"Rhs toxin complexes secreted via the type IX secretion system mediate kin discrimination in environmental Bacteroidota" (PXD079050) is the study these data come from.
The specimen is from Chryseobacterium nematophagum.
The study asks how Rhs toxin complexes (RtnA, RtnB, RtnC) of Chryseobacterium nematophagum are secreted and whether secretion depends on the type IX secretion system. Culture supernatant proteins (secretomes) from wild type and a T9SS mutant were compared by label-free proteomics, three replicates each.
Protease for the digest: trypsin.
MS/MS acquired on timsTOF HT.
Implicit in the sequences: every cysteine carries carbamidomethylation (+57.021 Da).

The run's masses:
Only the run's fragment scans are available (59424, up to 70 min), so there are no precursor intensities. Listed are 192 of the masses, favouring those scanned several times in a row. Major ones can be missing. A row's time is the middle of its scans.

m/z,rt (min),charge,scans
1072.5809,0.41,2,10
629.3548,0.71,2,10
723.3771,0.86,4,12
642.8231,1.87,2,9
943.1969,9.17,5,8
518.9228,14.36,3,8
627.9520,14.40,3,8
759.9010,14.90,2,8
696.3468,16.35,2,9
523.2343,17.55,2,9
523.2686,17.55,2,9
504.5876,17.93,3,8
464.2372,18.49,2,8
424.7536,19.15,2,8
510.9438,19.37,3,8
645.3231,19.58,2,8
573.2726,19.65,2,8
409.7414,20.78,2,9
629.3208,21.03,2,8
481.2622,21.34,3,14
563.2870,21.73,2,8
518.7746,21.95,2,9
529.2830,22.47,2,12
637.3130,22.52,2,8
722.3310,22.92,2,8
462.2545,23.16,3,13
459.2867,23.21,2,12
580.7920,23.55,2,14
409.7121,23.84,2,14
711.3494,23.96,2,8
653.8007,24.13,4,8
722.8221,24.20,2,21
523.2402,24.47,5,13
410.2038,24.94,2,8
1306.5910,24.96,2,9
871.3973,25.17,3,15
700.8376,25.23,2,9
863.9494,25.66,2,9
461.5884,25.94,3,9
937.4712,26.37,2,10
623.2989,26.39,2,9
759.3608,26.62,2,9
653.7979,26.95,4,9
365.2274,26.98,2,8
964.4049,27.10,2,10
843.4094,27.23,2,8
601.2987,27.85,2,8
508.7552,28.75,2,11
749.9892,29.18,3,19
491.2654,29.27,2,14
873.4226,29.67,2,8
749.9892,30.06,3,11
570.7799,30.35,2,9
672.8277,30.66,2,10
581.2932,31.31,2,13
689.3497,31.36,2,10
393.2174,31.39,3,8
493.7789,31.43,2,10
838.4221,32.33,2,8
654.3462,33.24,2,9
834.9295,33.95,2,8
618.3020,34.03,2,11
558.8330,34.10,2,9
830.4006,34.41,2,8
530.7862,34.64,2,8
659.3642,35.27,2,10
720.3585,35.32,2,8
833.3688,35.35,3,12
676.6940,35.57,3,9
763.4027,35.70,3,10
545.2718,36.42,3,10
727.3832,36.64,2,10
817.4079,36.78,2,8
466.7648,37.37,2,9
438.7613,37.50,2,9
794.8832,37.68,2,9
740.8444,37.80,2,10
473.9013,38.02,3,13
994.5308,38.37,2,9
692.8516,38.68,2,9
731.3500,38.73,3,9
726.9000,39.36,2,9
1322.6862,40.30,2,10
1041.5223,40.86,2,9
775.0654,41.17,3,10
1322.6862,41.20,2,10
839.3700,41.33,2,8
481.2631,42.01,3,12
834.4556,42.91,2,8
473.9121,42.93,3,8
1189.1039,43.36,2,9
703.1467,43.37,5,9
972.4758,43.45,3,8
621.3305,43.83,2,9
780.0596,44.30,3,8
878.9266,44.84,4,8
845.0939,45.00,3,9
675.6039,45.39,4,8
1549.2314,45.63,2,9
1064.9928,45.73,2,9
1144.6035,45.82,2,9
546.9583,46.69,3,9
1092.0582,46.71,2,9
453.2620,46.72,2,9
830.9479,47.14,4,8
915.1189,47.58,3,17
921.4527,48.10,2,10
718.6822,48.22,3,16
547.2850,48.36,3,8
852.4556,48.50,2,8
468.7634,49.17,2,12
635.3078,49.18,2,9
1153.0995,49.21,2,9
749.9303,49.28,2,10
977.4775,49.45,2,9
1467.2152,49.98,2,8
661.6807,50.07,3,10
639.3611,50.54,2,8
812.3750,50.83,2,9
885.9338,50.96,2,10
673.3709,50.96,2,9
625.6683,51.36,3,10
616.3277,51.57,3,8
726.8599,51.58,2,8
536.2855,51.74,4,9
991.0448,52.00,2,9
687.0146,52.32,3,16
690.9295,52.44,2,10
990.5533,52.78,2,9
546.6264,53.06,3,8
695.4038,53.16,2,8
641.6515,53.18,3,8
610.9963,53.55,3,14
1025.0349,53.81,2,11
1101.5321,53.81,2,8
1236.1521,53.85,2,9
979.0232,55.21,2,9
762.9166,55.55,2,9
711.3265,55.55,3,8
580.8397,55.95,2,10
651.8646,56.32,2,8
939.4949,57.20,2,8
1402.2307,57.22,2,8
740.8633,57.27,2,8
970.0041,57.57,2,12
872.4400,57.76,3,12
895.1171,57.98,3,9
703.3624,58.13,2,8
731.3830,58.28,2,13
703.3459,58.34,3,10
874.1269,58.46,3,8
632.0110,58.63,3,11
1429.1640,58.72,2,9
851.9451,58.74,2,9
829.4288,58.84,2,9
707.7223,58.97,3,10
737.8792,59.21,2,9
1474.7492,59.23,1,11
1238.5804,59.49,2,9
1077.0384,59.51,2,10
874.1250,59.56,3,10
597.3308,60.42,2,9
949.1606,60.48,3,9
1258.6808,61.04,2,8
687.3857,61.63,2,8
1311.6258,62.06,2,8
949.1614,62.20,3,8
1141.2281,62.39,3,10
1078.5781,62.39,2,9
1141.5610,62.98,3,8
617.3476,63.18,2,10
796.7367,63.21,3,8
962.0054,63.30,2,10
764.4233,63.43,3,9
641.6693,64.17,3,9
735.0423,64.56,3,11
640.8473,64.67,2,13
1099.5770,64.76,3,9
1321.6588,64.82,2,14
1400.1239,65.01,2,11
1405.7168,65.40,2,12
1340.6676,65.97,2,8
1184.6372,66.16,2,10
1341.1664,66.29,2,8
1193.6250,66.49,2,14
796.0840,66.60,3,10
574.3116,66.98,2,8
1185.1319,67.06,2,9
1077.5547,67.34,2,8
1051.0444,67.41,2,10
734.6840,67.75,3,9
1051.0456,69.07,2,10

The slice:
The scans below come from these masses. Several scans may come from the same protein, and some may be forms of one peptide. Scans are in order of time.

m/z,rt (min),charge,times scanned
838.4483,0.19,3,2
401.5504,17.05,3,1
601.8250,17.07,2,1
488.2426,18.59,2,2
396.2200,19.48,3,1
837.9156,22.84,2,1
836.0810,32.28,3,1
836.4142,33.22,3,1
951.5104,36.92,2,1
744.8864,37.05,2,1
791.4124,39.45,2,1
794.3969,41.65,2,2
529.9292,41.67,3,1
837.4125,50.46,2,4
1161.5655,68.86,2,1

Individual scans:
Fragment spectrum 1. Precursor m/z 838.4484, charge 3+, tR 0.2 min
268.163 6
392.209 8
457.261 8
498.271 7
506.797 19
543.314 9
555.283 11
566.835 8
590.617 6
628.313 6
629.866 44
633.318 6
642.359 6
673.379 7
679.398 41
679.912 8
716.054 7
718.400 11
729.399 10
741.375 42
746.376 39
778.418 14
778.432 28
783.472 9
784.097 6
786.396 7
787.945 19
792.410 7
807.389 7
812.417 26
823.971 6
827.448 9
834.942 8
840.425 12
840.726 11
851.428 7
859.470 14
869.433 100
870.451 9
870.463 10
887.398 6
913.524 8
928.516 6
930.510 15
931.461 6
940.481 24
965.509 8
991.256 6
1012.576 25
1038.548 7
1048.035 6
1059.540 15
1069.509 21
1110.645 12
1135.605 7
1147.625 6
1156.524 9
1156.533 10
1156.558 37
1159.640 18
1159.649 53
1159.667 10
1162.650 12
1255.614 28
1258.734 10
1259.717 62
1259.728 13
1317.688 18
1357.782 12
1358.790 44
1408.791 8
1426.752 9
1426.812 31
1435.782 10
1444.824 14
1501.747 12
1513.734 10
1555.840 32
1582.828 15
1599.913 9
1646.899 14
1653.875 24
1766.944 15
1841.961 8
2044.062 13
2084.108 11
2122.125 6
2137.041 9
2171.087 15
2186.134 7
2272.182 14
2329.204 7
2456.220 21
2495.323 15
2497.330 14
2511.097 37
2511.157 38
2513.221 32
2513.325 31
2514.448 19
Annotated peaks: y(4)+ at 392.21, y(5)+ +Y at 555.28, y(7)+ +SV at 741.38, y(8)+ +A at 812.42, y(9)+ +G at 869.43, y(10)+ +A at 940.48, y(11)+ +E at 1069.51, y(12)+ +S at 1156.56, y(13)+ +V at 1255.61, y(13)++ at 628.31, y(15)+ +FV at 1501.75, y(18)+ +LQV at 1841.96, y(22)+ at 2329.20, b(8)+ at 913.52, b(8)++ at 457.26, b(9)+ +V at 1012.58, b(9)++ at 506.80, b(10)+ +F at 1159.65, b(11)+ +V at 1258.73, b(11)++ at 629.87, b(12)+ +V at 1357.78, b(12)++ at 679.40, b(13)+ +S at 1444.82, b(18)++ at 930.51, b(20)+ +VY at 2122.13, y(9)-H2O+ at 851.43, y(16)-H2O+ at 1582.83, y(16)-NH3++ at 792.41, b(13)-H2O+ at 1426.81, b(14)-H2O+ at 1555.84, b(14)-H2O++ at 778.43, precursor+ at 2513.33, b(11)+ isotope at 1259.73
Best hit: IAFDKPLQVFVVSEAGASVYSASK - almost certain, 99%
From: RNA-binding transcriptional accessory protein (D1631_12195, A0A3M7TGJ7)
Likely interfering peptide: ELNIILKGDVDGSVEALSDQLQR, charge 3, m/z 838.11; its peaks: y(6)+ at 746.38, y(9)+ at 1059.54, b(16)+ at 1653.88, b(17)+ at 1766.94

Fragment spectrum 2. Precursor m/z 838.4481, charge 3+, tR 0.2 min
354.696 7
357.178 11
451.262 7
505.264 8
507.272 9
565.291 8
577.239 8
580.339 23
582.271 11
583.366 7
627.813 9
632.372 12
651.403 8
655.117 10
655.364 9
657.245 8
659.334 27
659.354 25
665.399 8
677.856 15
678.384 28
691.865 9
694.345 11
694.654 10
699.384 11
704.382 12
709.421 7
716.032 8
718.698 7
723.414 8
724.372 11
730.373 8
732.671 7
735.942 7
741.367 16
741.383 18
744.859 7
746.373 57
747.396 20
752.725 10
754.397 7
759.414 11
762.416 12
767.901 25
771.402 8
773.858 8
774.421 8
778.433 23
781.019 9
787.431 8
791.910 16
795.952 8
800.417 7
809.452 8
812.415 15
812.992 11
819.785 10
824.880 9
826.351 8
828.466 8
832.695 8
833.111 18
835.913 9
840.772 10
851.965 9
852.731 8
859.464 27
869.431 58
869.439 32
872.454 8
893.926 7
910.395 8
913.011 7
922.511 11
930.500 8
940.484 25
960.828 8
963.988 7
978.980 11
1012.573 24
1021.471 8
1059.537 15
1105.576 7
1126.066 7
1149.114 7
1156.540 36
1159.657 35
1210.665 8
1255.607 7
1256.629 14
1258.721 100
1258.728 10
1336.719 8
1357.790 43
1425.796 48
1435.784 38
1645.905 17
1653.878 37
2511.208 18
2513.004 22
Same precursor as scan 1 and at about the same time. The peaks in common include that scan's b(12)+, b(18)++, y(7)+, y(8)+, y(9)+, y(10)+, y(12)+ and y(13)+.
Annotated peaks: y(7)+ at 741.38, y(8)+ +A at 812.42, y(9)+ +G at 869.44, y(10)+ +A at 940.48, y(12)+ +SE at 1156.54, y(13)+ +V at 1255.61, y(14)++ +V at 677.86, b(9)+ at 1012.57, b(10)+ +F at 1159.66, b(10)++ at 580.34, b(11)+ +V at 1258.72, b(12)+ +V at 1357.79, b(14)++ +SE at 787.43, b(18)++ at 930.50, y(16)-H2O++ at 791.91, b(14)-H2O++ at 778.43
Best hit: IAFDKPLQVFVVSEAGASVYSASK - highly likely, 90%
From: RNA-binding transcriptional accessory protein (D1631_12195, A0A3M7TGJ7)
Likely interfering peptide: ELNIILKGDVDGSVEALSDQLQR, charge 3, m/z 838.11; its peaks: b(3)+ at 357.18, y(7)+ at 859.46, b(11)+ at 1210.67, b(16)+ at 1653.88

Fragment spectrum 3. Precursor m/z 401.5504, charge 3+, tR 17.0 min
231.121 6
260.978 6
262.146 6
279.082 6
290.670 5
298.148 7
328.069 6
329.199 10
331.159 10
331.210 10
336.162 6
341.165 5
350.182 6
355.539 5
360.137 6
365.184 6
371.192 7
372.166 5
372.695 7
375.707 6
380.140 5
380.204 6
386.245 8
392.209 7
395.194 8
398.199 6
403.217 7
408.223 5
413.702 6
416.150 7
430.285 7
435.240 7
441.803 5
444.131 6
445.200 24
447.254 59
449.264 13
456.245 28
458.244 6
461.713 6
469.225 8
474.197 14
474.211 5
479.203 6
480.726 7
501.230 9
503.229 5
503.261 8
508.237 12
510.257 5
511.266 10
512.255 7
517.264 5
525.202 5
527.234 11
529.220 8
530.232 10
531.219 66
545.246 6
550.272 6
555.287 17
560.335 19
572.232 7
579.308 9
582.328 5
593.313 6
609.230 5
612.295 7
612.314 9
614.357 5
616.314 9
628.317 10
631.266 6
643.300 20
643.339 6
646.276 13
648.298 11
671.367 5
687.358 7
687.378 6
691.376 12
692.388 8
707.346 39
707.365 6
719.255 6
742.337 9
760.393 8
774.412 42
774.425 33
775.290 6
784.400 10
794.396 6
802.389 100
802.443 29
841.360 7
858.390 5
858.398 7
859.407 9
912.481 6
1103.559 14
Annotated peaks: y(4)+ at 447.25, y(5)+ +I at 560.34, y(6)+ +M at 691.38, y(9)+ +KHM(+15.99) at 1103.56, b(4)+ at 512.26, b(5)+ +M at 643.30, y(7)-CH4SO+ at 774.41, b(6)-CH4SO+ at 692.39, b(7)-NH3++ at 413.70
Best hit: VKHM(+15.99)MISNVK - highly likely, 85%; alternatively VKHMM(+15.99)ISNVK - less likely, 5%
From: Polyisoprenoid-binding protein (D1632_05000, A0A3M7LDJ6)

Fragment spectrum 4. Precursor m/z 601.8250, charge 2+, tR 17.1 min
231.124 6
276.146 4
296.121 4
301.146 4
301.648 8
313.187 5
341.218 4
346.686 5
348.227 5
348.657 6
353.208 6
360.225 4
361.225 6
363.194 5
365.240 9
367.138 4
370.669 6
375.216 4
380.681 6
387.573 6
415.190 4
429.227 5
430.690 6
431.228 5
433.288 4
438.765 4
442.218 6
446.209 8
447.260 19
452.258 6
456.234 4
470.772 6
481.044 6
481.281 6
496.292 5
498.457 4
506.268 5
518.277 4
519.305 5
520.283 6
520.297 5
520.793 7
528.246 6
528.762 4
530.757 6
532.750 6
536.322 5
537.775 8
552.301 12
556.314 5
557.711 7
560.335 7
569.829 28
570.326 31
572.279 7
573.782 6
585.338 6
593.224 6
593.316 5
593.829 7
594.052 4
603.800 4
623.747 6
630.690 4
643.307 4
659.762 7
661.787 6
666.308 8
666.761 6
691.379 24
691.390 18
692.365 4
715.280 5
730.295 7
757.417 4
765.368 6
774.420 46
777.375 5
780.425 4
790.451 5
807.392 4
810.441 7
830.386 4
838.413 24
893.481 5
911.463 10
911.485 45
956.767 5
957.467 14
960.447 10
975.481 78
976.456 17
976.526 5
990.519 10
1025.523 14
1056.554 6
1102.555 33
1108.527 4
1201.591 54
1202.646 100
Same neutral mass as scan 3, in a different charge state and at about the same time. The peaks in common include scan 3's b(5)+, y(4)+, y(5)+ and y(6)+.
Annotated peaks: y(3)+ +NVK at 360.23, y(4)+ +S at 447.26, y(5)+ +I at 560.34, y(6)+ +M at 691.38, y(7)+ +M(+15.99) at 838.41, y(8)+ +H at 975.48, b(5)+ at 643.31, b(8)+ +ISN at 957.47, b(9)++ +V at 528.76, y(7)-CH4SO+ at 774.42, y(8)-CH4SO+ at 911.49, precursor-CH4SO++ at 569.83, precursor-NH3++ at 593.32, precursor+ at 1202.65, precursor-CH4SO++ isotope at 570.33
Best hit: VKHM(+15.99)MISNVK - highly likely, 95%
From: Polyisoprenoid-binding protein (D1632_05000, A0A3M7LDJ6)

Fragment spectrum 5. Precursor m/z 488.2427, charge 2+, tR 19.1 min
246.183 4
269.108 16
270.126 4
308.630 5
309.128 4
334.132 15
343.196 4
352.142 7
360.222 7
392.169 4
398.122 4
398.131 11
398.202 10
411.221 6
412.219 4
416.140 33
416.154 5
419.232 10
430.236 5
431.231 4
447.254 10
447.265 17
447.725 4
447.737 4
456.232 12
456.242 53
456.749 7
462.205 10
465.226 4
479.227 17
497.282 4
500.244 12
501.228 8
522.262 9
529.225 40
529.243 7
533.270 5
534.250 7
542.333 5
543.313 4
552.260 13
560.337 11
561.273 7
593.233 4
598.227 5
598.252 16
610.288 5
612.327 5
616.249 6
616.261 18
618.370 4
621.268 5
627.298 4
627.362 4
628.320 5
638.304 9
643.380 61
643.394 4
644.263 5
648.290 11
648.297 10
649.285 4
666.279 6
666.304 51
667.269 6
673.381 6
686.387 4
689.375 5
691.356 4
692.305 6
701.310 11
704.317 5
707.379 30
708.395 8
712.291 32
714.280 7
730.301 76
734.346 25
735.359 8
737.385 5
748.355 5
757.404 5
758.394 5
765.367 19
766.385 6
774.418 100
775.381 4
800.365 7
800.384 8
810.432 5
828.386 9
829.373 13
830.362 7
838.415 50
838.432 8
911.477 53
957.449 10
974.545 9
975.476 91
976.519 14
Against scan 3, this peptide measures about 227.16 Da lighter. The peaks in common include that scan's y(4)+ and y(5)+. Shifted by that mass: that scan's b(5)+ to 416.14 (b(3)+ here).
Annotated peaks: y(2)+ +VK at 246.18, y(3)+ +N at 360.22, y(4)+ +S at 447.25, y(5)+ +I at 560.34, y(6)+ +M(+15.99) at 707.38, y(7)+ +M at 838.42, b(2)+ +HM at 269.11, b(3)+ +M(+15.99) at 416.14, b(4)+ +I at 529.23, b(5)+ +S at 616.26, b(5)++ at 308.63, b(6)+ +N at 730.30, b(7)+ +V at 829.37, y(3)-NH3+ at 343.20, y(4)-NH3+ at 430.24, y(5)-H2O+ at 542.33, y(5)-NH3+ at 543.31, y(6)-CH4SO+ at 643.38, y(6)-H2O+ at 689.38, y(7)-CH4SO+ at 774.42, b(3)-CH4SO+ at 352.14, b(3)-H2O+ at 398.13, b(4)-CH4SO+ at 465.23, b(5)-CH4SO+ at 552.26, b(5)-H2O+ at 598.25, b(6)-CH4SO+ at 666.30, b(6)-H2O+ at 712.29, b(7)-CH4SO+ at 765.37, a(4)+ at 501.23, precursor-CH4SO++ at 456.24, precursor-H2O++ at 479.23, precursor+ at 975.48, int. MM(+15.99)I at 392.17
Best hit: HMM(+15.99)ISNVK - almost certain, 99%
From: Polyisoprenoid-binding protein (D1632_05000, A0A3M7LDJ6)

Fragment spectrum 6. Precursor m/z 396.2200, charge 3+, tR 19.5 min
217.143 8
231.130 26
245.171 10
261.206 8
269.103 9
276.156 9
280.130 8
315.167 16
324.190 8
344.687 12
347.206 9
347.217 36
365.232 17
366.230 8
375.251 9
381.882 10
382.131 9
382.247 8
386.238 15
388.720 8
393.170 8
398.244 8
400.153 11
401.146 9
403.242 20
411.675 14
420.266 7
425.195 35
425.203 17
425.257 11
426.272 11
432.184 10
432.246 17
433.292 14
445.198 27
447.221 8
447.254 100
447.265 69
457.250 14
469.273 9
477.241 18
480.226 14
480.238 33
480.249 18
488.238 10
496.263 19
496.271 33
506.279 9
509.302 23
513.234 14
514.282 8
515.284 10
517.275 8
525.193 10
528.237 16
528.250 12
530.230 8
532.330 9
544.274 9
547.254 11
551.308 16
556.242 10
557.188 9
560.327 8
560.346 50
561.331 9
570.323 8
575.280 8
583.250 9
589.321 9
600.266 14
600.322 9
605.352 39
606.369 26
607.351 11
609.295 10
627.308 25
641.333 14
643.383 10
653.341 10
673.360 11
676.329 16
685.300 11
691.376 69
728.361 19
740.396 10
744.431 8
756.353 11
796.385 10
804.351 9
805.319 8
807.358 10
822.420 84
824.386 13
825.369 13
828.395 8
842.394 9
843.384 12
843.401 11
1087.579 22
Against scan 3, the neutral mass is about 15.99 Da lighter. Recurring here: scan 3's y(4)+, y(5)+ and y(6)+. Moved by the same mass: scan 3's b(4)+ to 496.27, b(5)+ to 627.31, y(9)+ to 1087.58.
Annotated peaks: y(4)+ at 447.25, y(5)+ +I at 560.35, y(6)+ +M at 691.38, y(7)+ +M at 822.42, y(8)++ +H at 480.25, y(9)+ +K at 1087.58, b(3)+ +VKH at 365.23, b(4)+ +M at 496.27, b(5)+ +M at 627.31, b(6)+ +I at 740.40, y(6)-H2O+ at 673.36, b(3)-H2O+ at 347.22, b(5)-H2O+ at 609.30, int. ISN at 315.17, int. HMMI at 513.23
Best hit: VKHMMISNVK - almost certain, 99%
From: Polyisoprenoid-binding protein (D1632_05000, A0A3M7LDJ6)

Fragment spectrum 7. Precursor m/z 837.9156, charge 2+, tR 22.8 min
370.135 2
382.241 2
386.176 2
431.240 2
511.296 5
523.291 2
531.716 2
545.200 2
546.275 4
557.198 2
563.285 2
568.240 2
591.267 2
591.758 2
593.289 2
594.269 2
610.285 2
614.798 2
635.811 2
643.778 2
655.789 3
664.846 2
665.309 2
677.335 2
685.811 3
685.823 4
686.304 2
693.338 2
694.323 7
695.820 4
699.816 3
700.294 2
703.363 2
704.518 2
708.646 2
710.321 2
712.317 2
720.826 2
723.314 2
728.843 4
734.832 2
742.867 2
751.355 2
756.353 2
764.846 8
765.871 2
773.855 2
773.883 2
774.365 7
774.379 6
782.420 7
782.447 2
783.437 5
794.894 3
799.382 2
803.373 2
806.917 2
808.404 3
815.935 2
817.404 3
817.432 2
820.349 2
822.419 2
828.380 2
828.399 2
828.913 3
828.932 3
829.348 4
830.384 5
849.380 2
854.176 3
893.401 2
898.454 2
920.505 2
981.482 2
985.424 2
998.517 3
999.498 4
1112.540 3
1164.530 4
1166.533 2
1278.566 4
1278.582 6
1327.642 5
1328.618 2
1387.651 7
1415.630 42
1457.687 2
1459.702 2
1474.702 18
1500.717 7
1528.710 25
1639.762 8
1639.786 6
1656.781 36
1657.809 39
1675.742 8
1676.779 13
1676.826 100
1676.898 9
Annotated peaks: y(4)+ at 511.30, y(6)+ +RD at 782.42, y(8)+ +TD at 998.52, y(9)+ +N at 1112.54, y(11)+ +TN at 1327.64, y(12)+ +F at 1474.70, b(5)+ at 563.29, b(6)+ +N at 677.34, b(8)+ +TD at 893.40, b(10)+ +RD at 1164.53, b(11)+ +N at 1278.57, b(12)+ +H at 1415.63, b(13)+ +L at 1528.71, b(13)++ at 764.85, y(8)-NH3+ at 981.48, y(12)-NH3+ at 1457.69, y(12)-H2O++ at 728.84, b(12)-NH3++ at 699.82, b(13)-NH3++ at 756.35, a(13)+ at 1500.72, precursor-H2O++ at 828.91, int. RDN at 386.18
Best hit: SIFTNNTDRDNHLK - almost certain, 99%
From: Polyisoprenoid-binding protein (D1632_05000, A0A3M7LDJ6)

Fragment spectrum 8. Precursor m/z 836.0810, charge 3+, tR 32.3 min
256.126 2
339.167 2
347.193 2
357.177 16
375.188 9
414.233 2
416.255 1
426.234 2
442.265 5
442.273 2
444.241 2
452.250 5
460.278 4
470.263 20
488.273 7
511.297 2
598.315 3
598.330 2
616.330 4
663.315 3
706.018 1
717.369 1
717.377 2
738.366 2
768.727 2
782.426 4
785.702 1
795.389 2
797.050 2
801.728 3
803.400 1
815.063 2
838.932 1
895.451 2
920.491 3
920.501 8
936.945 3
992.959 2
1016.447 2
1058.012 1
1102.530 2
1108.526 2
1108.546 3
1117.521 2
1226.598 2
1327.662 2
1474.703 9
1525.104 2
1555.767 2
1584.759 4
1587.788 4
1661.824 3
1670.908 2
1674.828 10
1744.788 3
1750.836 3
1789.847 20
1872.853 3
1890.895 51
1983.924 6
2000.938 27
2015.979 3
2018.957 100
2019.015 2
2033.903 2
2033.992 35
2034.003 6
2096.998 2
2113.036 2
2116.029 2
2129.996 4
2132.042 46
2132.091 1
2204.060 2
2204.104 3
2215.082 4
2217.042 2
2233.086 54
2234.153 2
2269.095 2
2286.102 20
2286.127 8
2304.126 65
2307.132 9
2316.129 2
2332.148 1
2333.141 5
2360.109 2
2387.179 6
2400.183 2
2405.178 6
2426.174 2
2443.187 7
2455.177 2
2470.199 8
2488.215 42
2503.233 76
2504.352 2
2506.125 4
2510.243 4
Relative to scan 7, this peptide measures about 831.40 Da heavier. The peaks in common include scan 7's y(4)+, y(6)+ and y(12)+. Shifted by that mass: that scan's b(13)+ to 2360.11 (b(21)+ here).
Annotated peaks: y(4)+ at 511.30, y(6)+ +RD at 782.43, y(10)+ at 1226.60, y(12)+ +FT at 1474.70, y(13)+ +I at 1587.79, y(14)+ +S at 1674.83, y(15)+ +D at 1789.85, y(16)+ +T at 1890.90, y(17)+ +Q at 2018.96, y(18)+ +I at 2132.04, y(19)+ +T at 2233.09, y(20)+ +A at 2304.13, y(21)+ +T at 2405.18, b(4)+ at 375.19, b(5)+ +I at 488.27, b(6)+ +Q at 616.33, b(7)+ +T at 717.38, b(21)+ at 2360.11, y(16)-H2O++ at 936.95, y(17)-H2O+ at 2000.94, y(18)-NH3++ at 1058.01, y(19)-H2O+ at 2215.08, y(19)-NH3++ at 1108.53, y(20)-H2O+ at 2286.10, y(21)-H2O+ at 2387.18, b(3)-H2O+ at 256.13, b(4)-H2O+ at 357.18, b(5)-H2O+ at 470.26, b(6)-H2O+ at 598.32, a(4)+ at 347.19, a(5)+ at 460.28, int. ATIQ at 414.23
Best hit: TTATIQTDSIFTNNTDRDNHLK - almost certain, 99%
From: Polyisoprenoid-binding protein (D1632_05000, A0A3M7LDJ6)

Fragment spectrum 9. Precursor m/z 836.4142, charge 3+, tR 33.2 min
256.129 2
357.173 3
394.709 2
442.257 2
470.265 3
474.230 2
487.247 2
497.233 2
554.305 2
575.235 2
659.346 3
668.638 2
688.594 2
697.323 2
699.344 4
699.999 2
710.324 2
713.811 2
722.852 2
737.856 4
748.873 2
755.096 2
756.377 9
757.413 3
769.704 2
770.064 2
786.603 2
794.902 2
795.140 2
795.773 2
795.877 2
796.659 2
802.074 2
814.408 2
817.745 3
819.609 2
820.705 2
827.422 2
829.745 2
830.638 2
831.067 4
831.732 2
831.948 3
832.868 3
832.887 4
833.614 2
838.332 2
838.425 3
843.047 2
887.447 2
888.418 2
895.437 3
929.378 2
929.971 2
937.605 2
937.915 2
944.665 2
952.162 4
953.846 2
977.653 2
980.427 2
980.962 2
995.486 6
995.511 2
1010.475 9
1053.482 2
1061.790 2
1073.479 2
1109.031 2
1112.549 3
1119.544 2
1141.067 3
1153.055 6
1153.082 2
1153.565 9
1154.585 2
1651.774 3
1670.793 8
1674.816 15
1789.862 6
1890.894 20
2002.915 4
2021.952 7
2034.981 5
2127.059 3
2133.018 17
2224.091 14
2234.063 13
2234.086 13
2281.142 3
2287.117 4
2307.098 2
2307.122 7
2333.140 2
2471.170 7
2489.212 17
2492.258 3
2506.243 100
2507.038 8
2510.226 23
Compared with scan 8, the neutral mass is about 1.00 Da heavier. Recurring here: scan 8's y(14)+, y(15)+ and y(16)+. Shifted by that mass: scan 8's y(18)+ to 2133.02, y(19)+ to 2234.06.
Annotated peaks: y(9)+ at 1112.55, y(12)++ +FTN at 737.86, y(14)+ +SI at 1674.82, y(15)+ +D at 1789.86, y(15)++ at 895.44, y(16)+ +T at 1890.89, y(17)++ +Q(+0.98) at 1010.48, y(18)+ +I at 2133.02, y(19)+ +T at 2234.06, y(20)++ +A at 1153.06, y(17)-NH3+ at 2002.92, y(19)-NH3++ at 1109.03, y(20)-H2O+ at 2287.12, b(3)-H2O+ at 256.13, b(4)-H2O+ at 357.17, b(5)-H2O+ at 470.27, y(20)++ isotope at 1153.57
Best hit: TTATIQ(+0.98)TDSIFTNNTDRDNHLK - highly likely, 85%
From: Polyisoprenoid-binding protein (D1632_05000, A0A3M7LDJ6)

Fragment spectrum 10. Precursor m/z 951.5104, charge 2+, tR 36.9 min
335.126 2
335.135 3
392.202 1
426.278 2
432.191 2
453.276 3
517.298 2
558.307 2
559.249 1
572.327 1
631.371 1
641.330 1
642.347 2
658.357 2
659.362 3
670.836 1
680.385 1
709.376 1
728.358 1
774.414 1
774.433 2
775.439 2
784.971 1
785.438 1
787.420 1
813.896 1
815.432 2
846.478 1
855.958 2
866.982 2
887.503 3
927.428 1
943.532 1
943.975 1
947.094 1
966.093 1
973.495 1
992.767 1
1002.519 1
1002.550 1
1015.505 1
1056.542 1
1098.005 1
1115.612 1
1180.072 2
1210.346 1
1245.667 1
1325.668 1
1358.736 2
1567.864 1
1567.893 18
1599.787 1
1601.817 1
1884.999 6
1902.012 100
Annotated peaks: y(6)+ at 774.41, y(7)+ +I at 887.50, y(8)+ +D at 1002.52, y(9)+ +L at 1115.61, y(9)++ at 558.31, y(13)+ at 1567.89, b(3)+ +NGY at 335.14, b(4)+ +P at 432.19, b(6)+ +II at 658.36, b(9)+ +ELD at 1015.51, b(14)+ at 1599.79, y(13)-H2O++ at 775.44, b(6)-NH3+ at 641.33, precursor+ at 1902.01
Best hit: NGYPIIELDINKNDKR - almost certain, 99%
From: Outer membrane translocation and assembly module TamA (D1632_18065, A0A3M7L9I4)

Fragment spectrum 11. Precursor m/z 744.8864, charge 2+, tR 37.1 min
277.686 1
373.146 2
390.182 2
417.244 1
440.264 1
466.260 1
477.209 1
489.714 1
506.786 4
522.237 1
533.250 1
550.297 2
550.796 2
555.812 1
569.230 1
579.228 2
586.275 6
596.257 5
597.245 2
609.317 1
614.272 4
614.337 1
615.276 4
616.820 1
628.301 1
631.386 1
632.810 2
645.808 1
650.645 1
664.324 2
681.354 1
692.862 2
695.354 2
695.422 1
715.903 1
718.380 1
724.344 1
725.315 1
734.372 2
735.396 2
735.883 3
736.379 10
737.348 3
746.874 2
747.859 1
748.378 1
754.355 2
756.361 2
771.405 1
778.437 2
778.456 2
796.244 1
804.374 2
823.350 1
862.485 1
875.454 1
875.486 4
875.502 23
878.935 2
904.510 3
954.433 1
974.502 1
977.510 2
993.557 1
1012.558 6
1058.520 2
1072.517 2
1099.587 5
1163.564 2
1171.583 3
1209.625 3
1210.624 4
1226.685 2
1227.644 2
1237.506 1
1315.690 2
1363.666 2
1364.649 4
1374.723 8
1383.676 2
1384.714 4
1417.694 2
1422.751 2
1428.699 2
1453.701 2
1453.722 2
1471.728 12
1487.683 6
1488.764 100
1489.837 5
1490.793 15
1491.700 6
Annotated peaks: y(3)+ +LER at 417.24, y(5)+ +LT at 631.39, y(6)+ +F at 778.44, y(7)+ +P at 875.50, y(8)+ +H at 1012.56, y(8)++ at 506.79, y(9)+ +S at 1099.59, y(9)++ at 550.30, y(10)+ +Q at 1227.64, y(10)++ at 614.34, y(11)+ +F at 1374.72, b(3)+ +NFQ at 390.18, b(4)+ +S at 477.21, b(5)+ +H at 614.27, b(9)+ at 1072.52, y(10)-H2O+ at 1209.63, y(10)-NH3+ at 1210.62, b(3)-NH3+ at 373.15, b(5)-H2O+ at 596.26, b(5)-NH3+ at 597.25, b(8)-NH3+ at 954.43, a(5)+ at 586.28, precursor-H2O++ at 735.88, precursor-NH3++ at 736.38, precursor+ at 1488.76, y(9)++ isotope at 550.80
Best hit: NFQSHPFLTLER - almost certain, 99%
From: Outer membrane translocation and assembly module TamA (D1632_18065, A0A3M7L9I4)

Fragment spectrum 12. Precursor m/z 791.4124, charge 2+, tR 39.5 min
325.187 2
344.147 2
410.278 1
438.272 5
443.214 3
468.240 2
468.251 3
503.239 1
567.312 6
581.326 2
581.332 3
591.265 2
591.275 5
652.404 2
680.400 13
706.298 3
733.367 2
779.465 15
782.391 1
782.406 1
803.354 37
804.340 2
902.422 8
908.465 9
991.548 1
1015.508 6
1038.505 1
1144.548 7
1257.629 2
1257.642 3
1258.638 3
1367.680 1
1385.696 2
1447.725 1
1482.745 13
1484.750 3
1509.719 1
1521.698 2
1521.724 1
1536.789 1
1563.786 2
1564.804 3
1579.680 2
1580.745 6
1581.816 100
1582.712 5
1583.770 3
Annotated peaks: nothing assigned
Best hit: unknown

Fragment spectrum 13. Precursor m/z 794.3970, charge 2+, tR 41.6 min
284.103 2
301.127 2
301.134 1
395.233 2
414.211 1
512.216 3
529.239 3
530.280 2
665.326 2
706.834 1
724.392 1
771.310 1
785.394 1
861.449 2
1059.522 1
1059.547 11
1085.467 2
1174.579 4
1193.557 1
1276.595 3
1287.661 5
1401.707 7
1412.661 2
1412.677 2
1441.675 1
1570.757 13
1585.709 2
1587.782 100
Annotated peaks: y(3)+ +TFK at 395.23, y(6)+ +SEI at 724.39, y(7)+ +H at 861.45, y(9)+ +PT at 1059.55, y(9)++ at 530.28, y(10)+ +D at 1174.58, y(11)+ +L at 1287.66, y(12)+ +N at 1401.71, b(2)+ +WN at 301.13, b(3)+ +L at 414.21, b(4)+ +D at 529.24, b(10)+ at 1193.56, b(12)+ +TF at 1441.68, b(2)-NH3+ at 284.10, b(4)-NH3+ at 512.22, b(11)-H2O+ at 1276.60, precursor-H2O++ at 785.39, precursor+ at 1587.78, int. PTHSEI at 665.33
Best hit: WNLDPTHSEITFK - almost certain, 99%
From: Polyisoprenoid-binding protein (D1632_05000, A0A3M7LDJ6)

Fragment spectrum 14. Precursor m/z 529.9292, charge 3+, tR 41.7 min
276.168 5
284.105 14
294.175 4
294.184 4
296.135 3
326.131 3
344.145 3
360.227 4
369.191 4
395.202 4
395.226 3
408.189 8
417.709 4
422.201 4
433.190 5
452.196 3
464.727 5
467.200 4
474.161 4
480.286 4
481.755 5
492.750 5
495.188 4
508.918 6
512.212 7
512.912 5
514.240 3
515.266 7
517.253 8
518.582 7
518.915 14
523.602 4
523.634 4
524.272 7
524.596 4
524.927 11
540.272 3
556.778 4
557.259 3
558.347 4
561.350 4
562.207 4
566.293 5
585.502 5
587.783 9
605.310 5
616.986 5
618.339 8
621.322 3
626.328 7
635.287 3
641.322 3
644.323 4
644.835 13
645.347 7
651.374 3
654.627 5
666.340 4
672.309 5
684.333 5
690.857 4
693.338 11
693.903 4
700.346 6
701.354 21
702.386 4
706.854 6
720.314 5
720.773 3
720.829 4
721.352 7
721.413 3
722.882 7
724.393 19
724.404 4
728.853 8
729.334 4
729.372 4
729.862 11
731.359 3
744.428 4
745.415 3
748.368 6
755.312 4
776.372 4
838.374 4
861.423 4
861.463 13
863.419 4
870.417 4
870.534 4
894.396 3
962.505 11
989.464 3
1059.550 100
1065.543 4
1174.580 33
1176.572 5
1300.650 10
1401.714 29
The same neutral mass as scan 13, in a different charge state and at about the same time. The peaks in common include that scan's y(3)+, y(6)+, y(7)+, y(9)+, y(10)+ and y(12)+.
Annotated peaks: y(2)+ +FK at 294.18, y(3)+ +T at 395.23, y(6)+ +SEI at 724.39, y(7)+ +H at 861.46, y(8)+ +T at 962.51, y(8)++ at 481.76, y(9)+ +P at 1059.55, y(10)+ +D at 1174.58, y(10)++ at 587.78, y(11)++ +L at 644.32, y(12)+ +N at 1401.71, y(12)++ at 701.35, b(12)++ at 721.35, b(2)-NH3+ at 284.11, b(4)-NH3+ at 512.21
Best hit: WNLDPTHSEITFK - almost certain, 99%
From: Polyisoprenoid-binding protein (D1632_05000, A0A3M7LDJ6)

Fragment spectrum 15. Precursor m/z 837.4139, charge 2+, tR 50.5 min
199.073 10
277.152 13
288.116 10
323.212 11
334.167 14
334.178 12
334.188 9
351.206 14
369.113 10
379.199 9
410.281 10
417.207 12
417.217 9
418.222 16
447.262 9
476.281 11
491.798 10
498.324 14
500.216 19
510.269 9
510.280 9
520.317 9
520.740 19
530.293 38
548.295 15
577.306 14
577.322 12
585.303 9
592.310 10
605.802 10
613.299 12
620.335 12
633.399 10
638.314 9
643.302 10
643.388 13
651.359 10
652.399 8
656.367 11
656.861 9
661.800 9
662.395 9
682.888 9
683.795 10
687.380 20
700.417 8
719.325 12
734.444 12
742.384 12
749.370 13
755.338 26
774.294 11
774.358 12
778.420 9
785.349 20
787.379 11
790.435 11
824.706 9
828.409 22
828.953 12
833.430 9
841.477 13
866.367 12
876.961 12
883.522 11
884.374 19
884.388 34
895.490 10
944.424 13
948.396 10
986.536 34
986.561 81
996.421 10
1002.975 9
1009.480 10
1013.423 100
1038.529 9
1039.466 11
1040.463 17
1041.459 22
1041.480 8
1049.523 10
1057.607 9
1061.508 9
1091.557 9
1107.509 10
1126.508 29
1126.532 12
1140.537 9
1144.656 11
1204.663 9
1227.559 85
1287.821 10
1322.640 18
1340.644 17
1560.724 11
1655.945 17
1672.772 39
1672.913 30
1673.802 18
Annotated peaks: y(3)+ +FGK at 351.21, y(7)+ at 755.34, y(8)+ +E at 884.39, y(9)+ +E at 1013.42, y(10)+ +L at 1126.51, y(11)+ +T at 1227.56, y(12)+ +L at 1340.64, y(14)+ +GY at 1560.72, b(3)+ +IGY at 334.18, b(4)+ +L at 447.26, b(7)+ +TLE at 790.44, y(8)-H2O+ at 866.37, y(12)-H2O+ at 1322.64, b(5)-H2O+ at 530.29, b(6)-H2O+ at 643.39, precursor-H2O++ at 828.41, precursor+ at 1673.80
Best hit: IGYLTLEEMDGTFGK - almost certain, 99%
From: Uncharacterized protein (D1632_10705, A0A3M7LBD7)

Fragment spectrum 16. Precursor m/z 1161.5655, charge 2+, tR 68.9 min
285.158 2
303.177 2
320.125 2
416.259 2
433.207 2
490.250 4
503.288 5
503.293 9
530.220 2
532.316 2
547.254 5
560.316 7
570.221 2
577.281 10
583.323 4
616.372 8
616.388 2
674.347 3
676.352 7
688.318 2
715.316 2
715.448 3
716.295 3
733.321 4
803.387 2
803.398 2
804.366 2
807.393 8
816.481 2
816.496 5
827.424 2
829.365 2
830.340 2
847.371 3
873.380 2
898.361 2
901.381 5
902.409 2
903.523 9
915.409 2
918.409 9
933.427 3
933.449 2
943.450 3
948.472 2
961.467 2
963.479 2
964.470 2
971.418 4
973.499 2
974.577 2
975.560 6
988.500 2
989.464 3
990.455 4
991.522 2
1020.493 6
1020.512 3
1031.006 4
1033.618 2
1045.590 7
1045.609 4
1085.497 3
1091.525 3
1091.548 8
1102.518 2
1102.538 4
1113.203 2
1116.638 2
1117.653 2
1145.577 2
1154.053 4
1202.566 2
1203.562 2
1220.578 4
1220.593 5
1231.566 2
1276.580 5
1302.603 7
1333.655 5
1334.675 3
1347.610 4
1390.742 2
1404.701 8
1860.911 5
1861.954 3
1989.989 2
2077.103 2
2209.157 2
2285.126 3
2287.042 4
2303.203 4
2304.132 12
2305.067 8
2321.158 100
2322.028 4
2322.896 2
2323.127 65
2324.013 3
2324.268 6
Annotated peaks: y(4)+ at 490.25, y(5)+ +S at 577.28, y(6)+ +V at 676.35, y(7)+ +M at 807.39, y(9)+ +GV at 963.48, y(10)+ +G at 1020.51, y(11)+ +A at 1091.55, y(12)+ +E at 1220.58, y(13)+ +L at 1333.66, y(14)+ +A at 1404.70, b(3)+ +DFG at 320.13, b(4)+ +L at 433.21, b(5)+ +N at 547.25, b(6)+ +W at 733.32, b(7)+ +N at 847.37, b(8)+ +A at 918.41, b(9)+ +A at 989.46, b(10)+ +L at 1102.54, b(11)+ +E at 1231.57, b(12)+ +A at 1302.60, y(12)-H2O+ at 1202.57, y(12)-NH3+ at 1203.56, b(5)-NH3+ at 530.22, b(6)-H2O+ at 715.32, b(6)-NH3+ at 716.30, b(7)-H2O+ at 829.37, b(7)-NH3+ at 830.34, b(8)-NH3+ at 901.38, b(9)-H2O+ at 971.42, b(10)-NH3+ at 1085.50
Best hit: DFGLNWNAALEAGGVMVSDEVK - almost certain, 99%
From: Polyisoprenoid-binding protein (D1632_05000, A0A3M7LDJ6)

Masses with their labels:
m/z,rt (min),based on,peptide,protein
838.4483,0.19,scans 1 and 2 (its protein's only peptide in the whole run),IAFDKPLQVFVVSEAGASVYSASK,RNA-binding transcriptional accessory protein (A0A3M7TGJ7) (rests on one peptide)
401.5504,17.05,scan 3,VKHM(+15.99)MISNVK (site uncertain),Polyisoprenoid-binding protein (A0A3M7LDJ6)
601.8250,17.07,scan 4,VKHM(+15.99)MISNVK,Polyisoprenoid-binding protein (A0A3M7LDJ6)
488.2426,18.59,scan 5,HMM(+15.99)ISNVK,Polyisoprenoid-binding protein (A0A3M7LDJ6)
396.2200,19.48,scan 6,VKHMMISNVK,Polyisoprenoid-binding protein (A0A3M7LDJ6)
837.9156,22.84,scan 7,SIFTNNTDRDNHLK,Polyisoprenoid-binding protein (A0A3M7LDJ6)
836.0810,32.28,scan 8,TTATIQTDSIFTNNTDRDNHLK,Polyisoprenoid-binding protein (A0A3M7LDJ6)
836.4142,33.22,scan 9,TTATIQ(+0.98)TDSIFTNNTDRDNHLK,Polyisoprenoid-binding protein (A0A3M7LDJ6)
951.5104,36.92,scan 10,NGYPIIELDINKNDKR,Outer membrane translocation and assembly module TamA (A0A3M7L9I4)
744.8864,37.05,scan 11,NFQSHPFLTLER,Outer membrane translocation and assembly module TamA (A0A3M7L9I4)
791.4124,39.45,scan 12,unknown,-
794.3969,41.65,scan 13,WNLDPTHSEITFK,Polyisoprenoid-binding protein (A0A3M7LDJ6)
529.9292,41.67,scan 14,WNLDPTHSEITFK,Polyisoprenoid-binding protein (A0A3M7LDJ6)
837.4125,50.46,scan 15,IGYLTLEEMDGTFGK,Uncharacterized protein (A0A3M7LBD7)
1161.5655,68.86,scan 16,DFGLNWNAALEAGGVMVSDEVK,Polyisoprenoid-binding protein (A0A3M7LDJ6)

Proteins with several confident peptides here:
- Scans 3, 4, 5, 6, 7, 8, 9, 13, 14 and 16: 6 peptides of Polyisoprenoid-binding protein (D1632_05000, A0A3M7LDJ6). These scans cover residues 5-27, 49-70 and 138-159 of its 170 residues.
- Scans 10 and 11: 2 peptides of Outer membrane translocation and assembly module TamA (D1632_18065, A0A3M7L9I4). These scans cover residues 137-152 and 193-204 of its 536 residues.